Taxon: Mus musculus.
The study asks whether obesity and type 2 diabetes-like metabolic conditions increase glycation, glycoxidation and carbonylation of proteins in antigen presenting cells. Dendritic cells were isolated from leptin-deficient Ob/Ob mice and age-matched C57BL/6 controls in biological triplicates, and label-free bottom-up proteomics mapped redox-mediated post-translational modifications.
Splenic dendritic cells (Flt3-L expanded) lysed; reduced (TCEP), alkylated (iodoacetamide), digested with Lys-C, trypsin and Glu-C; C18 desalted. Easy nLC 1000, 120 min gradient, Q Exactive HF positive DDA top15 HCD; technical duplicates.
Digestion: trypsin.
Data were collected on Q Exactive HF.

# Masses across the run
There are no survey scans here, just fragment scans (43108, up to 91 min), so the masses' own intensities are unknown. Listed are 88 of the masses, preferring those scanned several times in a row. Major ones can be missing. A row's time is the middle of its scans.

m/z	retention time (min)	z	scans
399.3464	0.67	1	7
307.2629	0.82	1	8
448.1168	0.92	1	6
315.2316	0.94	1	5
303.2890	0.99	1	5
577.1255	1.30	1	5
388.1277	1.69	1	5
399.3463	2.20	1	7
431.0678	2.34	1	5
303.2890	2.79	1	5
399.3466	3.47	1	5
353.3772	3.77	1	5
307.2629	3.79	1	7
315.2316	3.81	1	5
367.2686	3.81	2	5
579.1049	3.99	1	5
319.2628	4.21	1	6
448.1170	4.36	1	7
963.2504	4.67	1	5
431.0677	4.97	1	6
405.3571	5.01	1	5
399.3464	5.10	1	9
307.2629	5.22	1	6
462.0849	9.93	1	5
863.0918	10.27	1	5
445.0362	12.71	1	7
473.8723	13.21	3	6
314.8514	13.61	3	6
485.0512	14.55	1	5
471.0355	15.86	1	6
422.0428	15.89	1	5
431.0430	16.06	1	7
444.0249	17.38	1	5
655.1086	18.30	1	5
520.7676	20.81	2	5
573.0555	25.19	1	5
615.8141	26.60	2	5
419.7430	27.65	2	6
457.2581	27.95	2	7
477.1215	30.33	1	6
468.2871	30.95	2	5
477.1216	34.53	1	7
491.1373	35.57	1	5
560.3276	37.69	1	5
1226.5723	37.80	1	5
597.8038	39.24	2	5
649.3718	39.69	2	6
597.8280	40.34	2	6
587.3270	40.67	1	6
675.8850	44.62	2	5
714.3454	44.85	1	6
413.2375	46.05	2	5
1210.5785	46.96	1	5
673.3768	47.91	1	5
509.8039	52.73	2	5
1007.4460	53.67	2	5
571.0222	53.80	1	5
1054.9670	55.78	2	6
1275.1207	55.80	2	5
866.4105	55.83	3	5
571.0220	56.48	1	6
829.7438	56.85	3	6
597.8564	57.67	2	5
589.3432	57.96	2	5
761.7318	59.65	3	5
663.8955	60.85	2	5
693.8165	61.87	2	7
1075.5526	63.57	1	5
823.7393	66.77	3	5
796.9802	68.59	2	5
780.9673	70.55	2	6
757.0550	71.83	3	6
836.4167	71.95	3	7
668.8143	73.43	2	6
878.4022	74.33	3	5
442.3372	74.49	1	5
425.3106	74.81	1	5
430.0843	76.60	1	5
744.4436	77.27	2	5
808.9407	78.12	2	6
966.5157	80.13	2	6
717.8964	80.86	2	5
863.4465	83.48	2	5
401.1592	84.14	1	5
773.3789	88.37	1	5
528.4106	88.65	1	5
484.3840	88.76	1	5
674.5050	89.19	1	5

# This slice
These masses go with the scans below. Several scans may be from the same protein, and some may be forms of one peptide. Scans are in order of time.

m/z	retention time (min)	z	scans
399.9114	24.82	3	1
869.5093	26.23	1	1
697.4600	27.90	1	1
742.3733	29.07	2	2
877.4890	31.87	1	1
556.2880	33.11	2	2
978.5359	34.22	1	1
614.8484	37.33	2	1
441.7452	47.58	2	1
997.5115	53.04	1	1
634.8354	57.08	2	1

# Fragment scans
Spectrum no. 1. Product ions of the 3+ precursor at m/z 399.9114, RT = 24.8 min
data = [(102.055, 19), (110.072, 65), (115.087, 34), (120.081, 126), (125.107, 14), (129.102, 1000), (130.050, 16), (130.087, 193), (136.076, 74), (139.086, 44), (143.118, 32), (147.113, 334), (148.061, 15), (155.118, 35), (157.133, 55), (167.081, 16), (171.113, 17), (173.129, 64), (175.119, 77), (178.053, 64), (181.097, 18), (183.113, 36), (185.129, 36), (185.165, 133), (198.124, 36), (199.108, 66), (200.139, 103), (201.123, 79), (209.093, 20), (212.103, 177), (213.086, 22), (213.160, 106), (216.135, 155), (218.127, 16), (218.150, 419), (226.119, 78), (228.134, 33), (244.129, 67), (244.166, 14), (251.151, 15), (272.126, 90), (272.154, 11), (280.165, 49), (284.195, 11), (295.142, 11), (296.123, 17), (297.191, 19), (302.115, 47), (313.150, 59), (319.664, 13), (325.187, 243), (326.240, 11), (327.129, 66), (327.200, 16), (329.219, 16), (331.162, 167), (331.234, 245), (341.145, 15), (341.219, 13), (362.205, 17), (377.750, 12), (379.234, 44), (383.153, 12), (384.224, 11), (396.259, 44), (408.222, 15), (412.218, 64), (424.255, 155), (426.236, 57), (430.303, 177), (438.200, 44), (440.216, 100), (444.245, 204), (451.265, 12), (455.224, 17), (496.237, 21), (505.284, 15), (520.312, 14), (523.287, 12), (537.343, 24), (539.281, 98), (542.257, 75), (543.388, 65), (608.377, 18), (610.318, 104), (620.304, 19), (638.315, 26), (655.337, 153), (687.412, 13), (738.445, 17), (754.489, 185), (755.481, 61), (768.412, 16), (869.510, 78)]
Peptide candidates:
1) LSKDPNIVIAK - near certain
Source protein: Protein disulfide-isomerase A3 (Pdia3, P27773)
Annotation: 129.10 (y1-H2O+), 218.15 (y2+), 147.11 (y1+), 331.23 (y3+), 325.19 (int(PNI)), 444.25 (b4+), 130.09 (y1-NH3+), 754.49 (y7+), 430.30 (y4+), 331.16 (int(SKD)), 424.26 (int(PNIV)), 655.34 (b6+), 200.14 (y2-H2O+), 440.22 (int(DPNI)), 201.12 (b2+), 869.51 (y8+), 327.13 (int(DPN)), 543.39 (y5+), 173.13 (a2+), 313.15 (int(SKD-H2O)), 426.24 (b4-H2O+), 183.11 (b2-H2O+), 638.32 (b6-NH3+), 537.34 (int(PNIVI)), 608.38 (int(PNIVIA)), 455.22 (int(KDPN)), 329.22 (b3+), 327.20 (int(NIV)), 319.66 (b6-NH3++), 523.29 (b5-H2O+), 377.75 (y7++), 284.20 (int(VIA))

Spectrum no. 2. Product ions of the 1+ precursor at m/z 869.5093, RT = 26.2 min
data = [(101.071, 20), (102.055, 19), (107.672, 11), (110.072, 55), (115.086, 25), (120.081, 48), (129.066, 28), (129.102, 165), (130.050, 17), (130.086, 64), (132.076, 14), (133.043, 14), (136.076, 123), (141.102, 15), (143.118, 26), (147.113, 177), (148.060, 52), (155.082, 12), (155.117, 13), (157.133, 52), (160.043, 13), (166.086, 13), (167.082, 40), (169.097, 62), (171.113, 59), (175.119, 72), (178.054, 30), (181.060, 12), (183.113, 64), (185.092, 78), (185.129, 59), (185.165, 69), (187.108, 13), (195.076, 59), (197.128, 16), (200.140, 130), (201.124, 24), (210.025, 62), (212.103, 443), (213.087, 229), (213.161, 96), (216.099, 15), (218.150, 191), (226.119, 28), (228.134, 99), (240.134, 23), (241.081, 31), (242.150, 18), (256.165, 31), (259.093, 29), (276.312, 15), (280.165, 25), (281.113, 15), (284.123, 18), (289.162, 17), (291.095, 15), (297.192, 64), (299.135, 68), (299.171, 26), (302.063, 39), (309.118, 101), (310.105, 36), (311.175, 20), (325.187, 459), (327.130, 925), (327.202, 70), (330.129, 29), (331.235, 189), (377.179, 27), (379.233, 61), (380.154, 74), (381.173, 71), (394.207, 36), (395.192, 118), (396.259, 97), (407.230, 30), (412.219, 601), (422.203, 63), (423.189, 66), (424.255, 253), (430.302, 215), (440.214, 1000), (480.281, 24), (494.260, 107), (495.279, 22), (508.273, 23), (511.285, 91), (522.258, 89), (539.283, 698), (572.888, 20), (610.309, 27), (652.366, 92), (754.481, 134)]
Against scan 1, this peptide measures about 328.21 Da lighter. Shared peaks include scan 1's y1+, y2+, y3+, y4+ and y7+. Moved by the same mass: that scan's b6+ to 327.13 (b3+ here).
Peptide candidates:
1) DPNIVIAK - near certain
Source protein: Protein disulfide-isomerase A3 (Pdia3, P27773)
Annotation: 440.21 (b4+), 327.13 (b3+), 539.28 (b5+), 412.22 (a4+), 325.19 (int(PNI)), 212.10 (int(PN)), 424.26 (int(PNIV)), 213.09 (b2+), 430.30 (y4+), 218.15 (y2+), 331.24 (y3+), 147.11 (y1+), 129.10 (y1-H2O+), 754.48 (y7+), 200.14 (y2-H2O+), 228.13 (int(NI)), 213.16 (int(IV)), 652.37 (b6+), 511.29 (a5+), 522.26 (b5-NH3+), 185.09 (a2+), 327.20 (int(NIV)), 185.17 (int(IV-CO)), 299.14 (a3+), 423.19 (b4-NH3+), 422.20 (b4-H2O+), 185.13 (int(IA)), 157.13 (int(IA-CO))

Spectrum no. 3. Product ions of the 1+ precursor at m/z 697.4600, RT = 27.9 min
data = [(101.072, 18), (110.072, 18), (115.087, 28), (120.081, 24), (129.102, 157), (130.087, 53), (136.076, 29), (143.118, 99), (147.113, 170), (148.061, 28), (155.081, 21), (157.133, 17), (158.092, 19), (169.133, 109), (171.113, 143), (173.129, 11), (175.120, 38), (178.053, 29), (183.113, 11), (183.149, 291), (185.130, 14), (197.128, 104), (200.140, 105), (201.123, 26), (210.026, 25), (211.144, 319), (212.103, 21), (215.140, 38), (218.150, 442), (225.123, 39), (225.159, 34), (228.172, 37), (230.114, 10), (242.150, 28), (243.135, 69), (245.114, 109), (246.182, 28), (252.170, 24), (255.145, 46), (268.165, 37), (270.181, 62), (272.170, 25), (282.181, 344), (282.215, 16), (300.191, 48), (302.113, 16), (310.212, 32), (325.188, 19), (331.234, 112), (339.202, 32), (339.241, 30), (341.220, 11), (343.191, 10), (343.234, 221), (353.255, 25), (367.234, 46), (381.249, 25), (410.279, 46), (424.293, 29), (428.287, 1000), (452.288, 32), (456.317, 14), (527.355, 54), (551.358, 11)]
Peptide candidates:
1) GIVPLAK - near certain
Source protein: Protein disulfide-isomerase A3 (Pdia3, P27773)
Annotation: 428.29 (y4+), 218.15 (y2+), 282.18 (int(PLA)), 211.14 (int(PL)), 183.15 (int(PL-CO)), 147.11 (y1+), 129.10 (y1-H2O+), 171.11 (b2+), 331.23 (y3+), 169.13 (int(VP-CO)), 200.14 (y2-H2O+), 197.13 (int(VP)), 143.12 (a2+), 270.18 (b3+), 527.36 (y5+), 410.28 (y4-H2O+), 367.23 (b4+), 310.21 (int(IVP)), 339.24 (a4+), 381.25 (int(VPLA)), 157.13 (int(LA-CO)), 185.13 (int(LA)), 551.36 (b6+)

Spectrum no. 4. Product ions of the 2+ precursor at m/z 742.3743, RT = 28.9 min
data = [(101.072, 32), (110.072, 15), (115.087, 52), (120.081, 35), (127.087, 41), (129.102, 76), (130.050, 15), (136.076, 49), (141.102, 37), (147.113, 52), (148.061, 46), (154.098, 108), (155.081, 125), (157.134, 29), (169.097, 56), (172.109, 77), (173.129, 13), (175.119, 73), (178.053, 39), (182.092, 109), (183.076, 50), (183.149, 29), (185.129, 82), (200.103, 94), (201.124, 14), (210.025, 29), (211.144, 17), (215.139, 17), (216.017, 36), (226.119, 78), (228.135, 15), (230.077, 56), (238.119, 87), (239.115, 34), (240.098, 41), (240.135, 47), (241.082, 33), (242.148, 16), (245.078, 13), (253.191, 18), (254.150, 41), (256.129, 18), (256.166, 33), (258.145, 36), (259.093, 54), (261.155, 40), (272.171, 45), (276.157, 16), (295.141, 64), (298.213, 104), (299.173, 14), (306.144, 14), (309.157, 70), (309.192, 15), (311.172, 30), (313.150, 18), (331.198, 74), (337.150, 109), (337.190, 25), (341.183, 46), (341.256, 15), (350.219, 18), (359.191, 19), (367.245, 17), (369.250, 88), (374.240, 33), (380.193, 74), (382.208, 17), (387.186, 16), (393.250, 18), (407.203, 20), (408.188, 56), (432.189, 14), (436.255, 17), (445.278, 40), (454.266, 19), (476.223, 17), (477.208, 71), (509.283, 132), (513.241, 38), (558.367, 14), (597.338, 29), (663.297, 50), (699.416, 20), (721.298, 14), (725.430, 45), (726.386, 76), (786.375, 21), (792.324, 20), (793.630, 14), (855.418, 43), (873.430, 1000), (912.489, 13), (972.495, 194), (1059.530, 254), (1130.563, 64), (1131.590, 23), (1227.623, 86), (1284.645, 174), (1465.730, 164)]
Peptide candidates:
1) QAGPASVPLRTEEE - near certain
Source protein: Protein disulfide-isomerase A3 (Pdia3, P27773)
Annotation: 873.43 (y7+), 1059.53 (y9+), 972.50 (y8+), 1284.65 (y12+), 155.08 (int(GP)), 337.15 (b4-NH3+), 182.09 (b2-H2O+), 200.10 (b2+), 238.12 (int(PAS-H2O)), 1227.62 (y11+), 226.12 (int(AGP)), 172.11 (a2+), 1130.56 (y10+), 408.19 (b5-NH3+), 169.10 (int(PA)), 259.09 (y2-H2O+), 183.08 (b2-NH3+), 663.30 (y5+), 240.14 (int(ASV-H2O)), 148.06 (y1+), 855.42 (y7-H2O+), 127.09 (int(GP-CO)), 240.10 (b3-NH3+), 141.10 (int(PA-CO)), 258.15 (int(ASV)), 239.12 (b3-H2O+), 101.07 (a1+), 597.34 (int(PLRTE)), 183.15 (int(PL-CO)), 407.20 (b5-H2O+), 256.13 (int(PAS)), 313.15 (int(GPAS)), 211.14 (int(PL)), 367.25 (int(PLR)), 130.05 (y1-H2O+)

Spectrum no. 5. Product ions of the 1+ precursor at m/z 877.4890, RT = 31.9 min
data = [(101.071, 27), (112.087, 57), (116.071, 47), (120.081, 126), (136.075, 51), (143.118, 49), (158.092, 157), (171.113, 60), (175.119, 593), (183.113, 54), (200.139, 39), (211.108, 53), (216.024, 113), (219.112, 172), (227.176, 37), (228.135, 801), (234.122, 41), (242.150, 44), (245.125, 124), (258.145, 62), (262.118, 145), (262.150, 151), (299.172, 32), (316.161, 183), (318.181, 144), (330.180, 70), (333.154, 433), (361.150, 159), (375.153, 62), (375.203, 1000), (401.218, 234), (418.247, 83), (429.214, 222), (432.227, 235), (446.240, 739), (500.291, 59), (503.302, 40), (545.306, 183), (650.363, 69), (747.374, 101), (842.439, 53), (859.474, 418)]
Peptide candidates:
1) LNFAVASR - near certain
Source protein: Protein disulfide-isomerase A3 (Pdia3, P27773)
Annotation: 375.20 (b3+), 228.14 (b2+), 446.24 (b4+), 175.12 (y1+), 333.15 (int(NFA)), 859.47 (precursor-H2O+), 432.23 (int(NFAV)), 429.21 (b4-NH3+), 545.31 (b5+), 219.11 (int(FA)), 262.15 (y2+), 262.12 (int(NF)), 318.18 (int(FAV)), 120.08 (immonium F), 747.37 (y7-NH3+), 418.25 (a4+), 650.36 (y6+), 258.15 (int(VAS)), 171.11 (int(AV)), 112.09 (immonium R-NH3), 143.12 (int(AV-CO)), 242.15 (int(AVA)), 234.12 (int(NF-CO)), 200.14 (a2+)

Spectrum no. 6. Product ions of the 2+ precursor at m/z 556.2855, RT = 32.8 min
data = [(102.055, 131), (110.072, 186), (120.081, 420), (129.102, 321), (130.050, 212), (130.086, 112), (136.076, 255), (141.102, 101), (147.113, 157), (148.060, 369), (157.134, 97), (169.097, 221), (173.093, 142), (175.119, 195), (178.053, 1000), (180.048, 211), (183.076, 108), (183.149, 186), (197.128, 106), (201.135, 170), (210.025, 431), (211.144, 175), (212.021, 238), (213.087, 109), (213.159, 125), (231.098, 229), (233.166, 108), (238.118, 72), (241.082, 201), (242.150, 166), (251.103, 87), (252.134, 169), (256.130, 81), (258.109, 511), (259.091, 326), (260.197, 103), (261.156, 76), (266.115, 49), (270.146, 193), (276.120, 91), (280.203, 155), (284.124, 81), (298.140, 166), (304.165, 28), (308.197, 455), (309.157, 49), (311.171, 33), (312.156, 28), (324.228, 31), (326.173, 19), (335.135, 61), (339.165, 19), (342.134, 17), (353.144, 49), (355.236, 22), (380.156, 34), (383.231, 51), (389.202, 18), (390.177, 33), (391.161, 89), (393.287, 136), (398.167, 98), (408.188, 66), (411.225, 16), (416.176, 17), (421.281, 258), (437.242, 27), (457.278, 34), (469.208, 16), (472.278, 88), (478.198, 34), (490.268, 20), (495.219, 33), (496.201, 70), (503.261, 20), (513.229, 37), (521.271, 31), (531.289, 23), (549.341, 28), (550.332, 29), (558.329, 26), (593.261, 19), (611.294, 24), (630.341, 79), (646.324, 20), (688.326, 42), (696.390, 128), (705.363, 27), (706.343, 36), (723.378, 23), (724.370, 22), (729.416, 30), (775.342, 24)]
Peptide candidates:
1) EATNPPIIQE - near certain
Source protein: Protein disulfide-isomerase A3 (Pdia3, P27773)
Annotation: 258.11 (y2-H2O+), 308.20 (int(PPI)), 148.06 (y1+), 259.09 (y2-NH3+), 421.28 (int(PPII)), 130.05 (y1-H2O+), 173.09 (a2+), 102.06 (a1+), 696.39 (y6+), 183.08 (b2-H2O+), 398.17 (b4-H2O+), 276.12 (y2+), 284.12 (b3-H2O+), 496.20 (b5-NH3+), 309.16 (int(NPP)), 513.23 (b5+), 706.34 (b7-NH3+), 495.22 (b5-H2O+), 324.23 (int(PII)), 549.34 (int(PPIIQ)), 705.36 (b7-H2O+), 355.24 (int(IIQ)), 593.26 (b6-NH3+), 389.20 (y3+), 416.18 (b4+)

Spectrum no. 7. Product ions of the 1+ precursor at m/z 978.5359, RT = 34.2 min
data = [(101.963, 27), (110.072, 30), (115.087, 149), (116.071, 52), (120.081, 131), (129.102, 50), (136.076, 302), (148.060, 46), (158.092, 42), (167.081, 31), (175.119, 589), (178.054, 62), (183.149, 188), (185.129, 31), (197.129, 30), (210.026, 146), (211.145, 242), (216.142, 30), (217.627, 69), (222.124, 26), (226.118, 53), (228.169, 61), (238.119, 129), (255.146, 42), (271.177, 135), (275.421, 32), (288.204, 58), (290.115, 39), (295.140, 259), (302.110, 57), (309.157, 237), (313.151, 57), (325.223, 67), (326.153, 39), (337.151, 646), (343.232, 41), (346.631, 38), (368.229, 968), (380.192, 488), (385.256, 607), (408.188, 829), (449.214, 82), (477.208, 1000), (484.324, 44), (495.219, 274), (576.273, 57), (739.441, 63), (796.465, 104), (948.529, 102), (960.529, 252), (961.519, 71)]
Peptide candidates:
1) [-17.0265]-QAGPASVPLR - near certain
Source protein: Protein disulfide-isomerase A3 (Pdia3, P27773)
Annotation: 477.21 (b6-H2O+), 408.19 (b5+), 337.15 (b4+), 385.26 (y3+), 175.12 (y1+), 380.19 (a5+), 495.22 (b6+), 960.53 (precursor-H2O+), 211.15 (int(PL)), 309.16 (a4+), 183.15 (int(PL-CO)), 796.47 (y8+), 961.52 (precursor-NH3+), 739.44 (y7+), 288.20 (y2+), 313.15 (int(GPAS)), 576.27 (b7-H2O+), 226.12 (int(AGP)), 484.32 (y4+), 197.13 (int(VP))

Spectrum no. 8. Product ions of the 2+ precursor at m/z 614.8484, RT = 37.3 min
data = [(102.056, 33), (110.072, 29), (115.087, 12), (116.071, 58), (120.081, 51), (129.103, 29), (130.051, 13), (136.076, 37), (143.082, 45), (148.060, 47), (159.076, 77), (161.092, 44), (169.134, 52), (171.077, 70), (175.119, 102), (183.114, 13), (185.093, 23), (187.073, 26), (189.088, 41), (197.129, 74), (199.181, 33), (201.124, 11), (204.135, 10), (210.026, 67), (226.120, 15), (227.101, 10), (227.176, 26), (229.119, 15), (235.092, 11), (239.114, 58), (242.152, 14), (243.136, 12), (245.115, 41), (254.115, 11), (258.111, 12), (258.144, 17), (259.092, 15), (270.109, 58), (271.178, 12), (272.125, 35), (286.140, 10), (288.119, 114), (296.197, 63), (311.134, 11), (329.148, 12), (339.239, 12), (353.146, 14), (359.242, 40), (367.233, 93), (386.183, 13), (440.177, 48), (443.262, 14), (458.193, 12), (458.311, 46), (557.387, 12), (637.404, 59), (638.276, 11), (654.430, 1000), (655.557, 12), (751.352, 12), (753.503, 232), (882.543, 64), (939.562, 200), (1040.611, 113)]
Peptide candidates:
1) STTGEVPVVAIR - near certain
Source protein: Protein disulfide-isomerase A3 (Pdia3, P27773)
Annotation: 654.43 (y6+), 753.50 (y7+), 939.56 (y9+), 288.12 (int(TGE)), 1040.61 (y10+), 175.12 (y1+), 367.23 (int(PVVA)), 159.08 (int(TG)), 197.13 (int(VP)), 171.08 (b2-H2O+), 882.54 (y8+), 296.20 (int(VPV)), 637.40 (y6-NH3+), 270.11 (int(TGE-H2O)), 169.13 (int(VP-CO)), 458.31 (y4+), 161.09 (a2+), 189.09 (b2+), 359.24 (y3+), 272.13 (b3-H2O+), 102.06 (immonium E), 187.07 (int(GE)), 229.12 (int(EV)), 329.15 (b4-H2O+), 557.39 (y5+), 458.19 (b5-H2O+), 271.18 (y2-NH3+), 201.12 (int(EV-CO)), 286.14 (int(GEV))

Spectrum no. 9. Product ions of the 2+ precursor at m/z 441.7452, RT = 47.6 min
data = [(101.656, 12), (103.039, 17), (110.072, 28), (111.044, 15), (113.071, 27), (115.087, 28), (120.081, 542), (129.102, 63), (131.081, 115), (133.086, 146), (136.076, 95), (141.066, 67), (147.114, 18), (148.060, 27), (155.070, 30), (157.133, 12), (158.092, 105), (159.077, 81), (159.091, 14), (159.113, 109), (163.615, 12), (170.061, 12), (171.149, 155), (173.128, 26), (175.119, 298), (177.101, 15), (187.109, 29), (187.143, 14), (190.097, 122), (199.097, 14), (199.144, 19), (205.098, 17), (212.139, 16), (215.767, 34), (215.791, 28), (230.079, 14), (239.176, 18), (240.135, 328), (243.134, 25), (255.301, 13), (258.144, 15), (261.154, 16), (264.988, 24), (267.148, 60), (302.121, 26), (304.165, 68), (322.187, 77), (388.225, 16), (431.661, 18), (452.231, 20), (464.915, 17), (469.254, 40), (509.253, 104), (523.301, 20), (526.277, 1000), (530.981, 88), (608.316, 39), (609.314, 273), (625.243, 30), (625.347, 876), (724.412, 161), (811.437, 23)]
Peptide candidates:
1) ASVVGFFR - near certain
Source protein: Protein disulfide-isomerase A3 (Pdia3, P27773)
Annotation: 526.28 (y4+), 625.35 (y5+), 120.08 (immonium F), 240.14 (b3-H2O+), 175.12 (y1+), 724.41 (y6+), 171.15 (int(VV-CO)), 131.08 (a2+), 159.11 (int(SV-CO)), 158.09 (y1-NH3+), 509.25 (y4-NH3+), 159.08 (b2+), 322.19 (y2+), 304.17 (int(VGF)), 141.07 (b2-H2O+), 469.25 (y3+), 608.32 (y5-NH3+), 187.11 (int(SV)), 811.44 (y7+), 452.23 (y3-NH3+), 199.14 (int(VV)), 205.10 (int(GF)), 258.14 (b3+), 177.10 (int(GF-CO))

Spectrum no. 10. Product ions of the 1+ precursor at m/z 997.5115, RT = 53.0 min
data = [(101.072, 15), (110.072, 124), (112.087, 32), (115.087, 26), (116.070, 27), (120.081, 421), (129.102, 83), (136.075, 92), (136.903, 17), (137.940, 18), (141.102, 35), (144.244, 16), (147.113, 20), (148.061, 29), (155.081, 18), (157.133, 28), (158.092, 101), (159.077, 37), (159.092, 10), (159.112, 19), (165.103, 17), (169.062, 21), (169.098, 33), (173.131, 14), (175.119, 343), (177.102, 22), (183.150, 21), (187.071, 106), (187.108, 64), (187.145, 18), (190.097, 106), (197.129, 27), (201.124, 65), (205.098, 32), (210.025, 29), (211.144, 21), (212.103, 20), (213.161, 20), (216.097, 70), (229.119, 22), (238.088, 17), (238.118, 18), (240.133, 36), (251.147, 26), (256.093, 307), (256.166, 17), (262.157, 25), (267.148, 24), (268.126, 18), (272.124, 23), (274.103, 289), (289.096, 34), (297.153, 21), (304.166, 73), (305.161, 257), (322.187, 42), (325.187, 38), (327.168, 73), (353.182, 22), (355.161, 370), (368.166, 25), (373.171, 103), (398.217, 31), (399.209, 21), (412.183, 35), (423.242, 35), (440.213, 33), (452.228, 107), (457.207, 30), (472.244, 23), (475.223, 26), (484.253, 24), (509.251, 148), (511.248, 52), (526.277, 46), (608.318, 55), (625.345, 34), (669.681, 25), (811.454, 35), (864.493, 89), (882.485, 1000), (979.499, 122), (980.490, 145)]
Against scan 9, this peptide measures about 115.03 Da heavier. Recurring here: that scan's y1+, y2+, y4+ and y5+. Moved by the same mass: that scan's b2+ to 274.10 (b3+ here), b3+ to 373.17 (b4+ here).
Peptide candidates:
1) DASVVGFFR - near certain
Source protein: Protein disulfide-isomerase A3 (Pdia3, P27773)
Annotation: 882.49 (y8+), 120.08 (immonium F), 355.16 (b4-H2O+), 175.12 (y1+), 274.10 (b3+), 509.25 (y4-NH3+), 980.49 (precursor-NH3+), 979.50 (precursor-H2O+), 187.07 (b2+), 373.17 (b4+), 304.17 (int(VGF)), 187.11 (int(SV)), 608.32 (y5-NH3+), 511.25 (b6-H2O+), 526.28 (y4+), 322.19 (y2+), 159.08 (a2+), 625.35 (y5+), 169.10 (int(SV-H2O)), 112.09 (immonium R-NH3), 205.10 (int(GF)), 472.24 (b5+), 177.10 (int(GF-CO)), 159.11 (int(SV-CO)), 256.17 (int(VVG))

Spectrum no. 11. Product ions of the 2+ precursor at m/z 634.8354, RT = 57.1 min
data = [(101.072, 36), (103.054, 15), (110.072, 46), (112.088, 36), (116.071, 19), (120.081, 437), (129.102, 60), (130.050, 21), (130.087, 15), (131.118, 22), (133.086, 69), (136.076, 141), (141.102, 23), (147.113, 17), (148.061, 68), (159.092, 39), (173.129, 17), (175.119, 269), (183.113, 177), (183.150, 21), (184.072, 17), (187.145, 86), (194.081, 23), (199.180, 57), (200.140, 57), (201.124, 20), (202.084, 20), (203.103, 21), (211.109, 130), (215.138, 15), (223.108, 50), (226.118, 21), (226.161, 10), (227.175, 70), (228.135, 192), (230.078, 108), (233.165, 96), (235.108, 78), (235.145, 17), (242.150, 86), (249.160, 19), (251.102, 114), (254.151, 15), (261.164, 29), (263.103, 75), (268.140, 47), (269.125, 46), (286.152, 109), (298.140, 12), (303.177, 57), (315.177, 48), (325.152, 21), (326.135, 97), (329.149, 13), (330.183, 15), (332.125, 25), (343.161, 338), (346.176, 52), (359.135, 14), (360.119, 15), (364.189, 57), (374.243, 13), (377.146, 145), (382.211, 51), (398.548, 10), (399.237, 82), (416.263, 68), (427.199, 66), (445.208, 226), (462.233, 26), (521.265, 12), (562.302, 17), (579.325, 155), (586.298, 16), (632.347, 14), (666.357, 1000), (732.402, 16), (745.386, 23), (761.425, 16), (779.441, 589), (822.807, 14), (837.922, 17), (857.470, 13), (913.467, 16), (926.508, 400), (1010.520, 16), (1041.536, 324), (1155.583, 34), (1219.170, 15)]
Peptide candidates:
1) LNDFISYLQR - near certain
Source protein: Protein disulfide-isomerase A3 (Pdia3, P27773)
Annotation: 666.36 (y5+), 779.44 (y6+), 120.08 (immonium F), 926.51 (y7+), 343.16 (b3+), 1041.54 (y8+), 175.12 (y1+), 228.14 (b2+), 183.11 (int(IS-H2O)), 579.33 (y4+), 377.15 (int(NDF)), 136.08 (immonium Y), 211.11 (b2-NH3+), 251.10 (int(SY)), 286.15 (y2-NH3+), 230.08 (int(ND)), 326.14 (b3-NH3+), 242.15 (int(LQ)), 399.24 (y3-NH3+), 235.11 (int(DF-CO)), 263.10 (int(DF)), 416.26 (y3+), 303.18 (y2+), 200.14 (a2+), 364.19 (int(ISY)), 346.18 (int(ISY-H2O)), 223.11 (int(SY-CO)), 112.09 (immonium R-NH3), 101.07 (immonium Q), 1155.58 (y9+), 325.15 (b3-H2O+), 202.08 (int(ND-CO)), 201.12 (int(IS)), 562.30 (y4-NH3+), 173.13 (int(IS-CO)), 761.43 (y6-H2O+)

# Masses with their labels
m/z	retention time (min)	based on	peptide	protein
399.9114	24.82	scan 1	LSKDPNIVIAK	Pdia3
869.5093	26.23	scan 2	DPNIVIAK	Pdia3
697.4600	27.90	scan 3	GIVPLAK	Pdia3
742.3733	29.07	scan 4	QAGPASVPLRTEEE	Pdia3
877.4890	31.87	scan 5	LNFAVASR	Pdia3
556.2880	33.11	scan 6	EATNPPIIQE	Pdia3
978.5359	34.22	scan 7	[-17.0265]-QAGPASVPLR	Pdia3
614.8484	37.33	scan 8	STTGEVPVVAIR	Pdia3
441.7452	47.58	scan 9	ASVVGFFR	Pdia3
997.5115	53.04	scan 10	DASVVGFFR	Pdia3
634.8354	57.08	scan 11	LNDFISYLQR	Pdia3

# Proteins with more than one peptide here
- Scans 1, 2, 3, 4, 5, 6, 7, 8, 9, 10 and 11: 11 peptides of Protein disulfide-isomerase A3 (Pdia3, P27773). These scans cover residues 76-82, 131-144, 153-161, 297-304, 318-329, 423-433 and 473-492 of its 505 residues.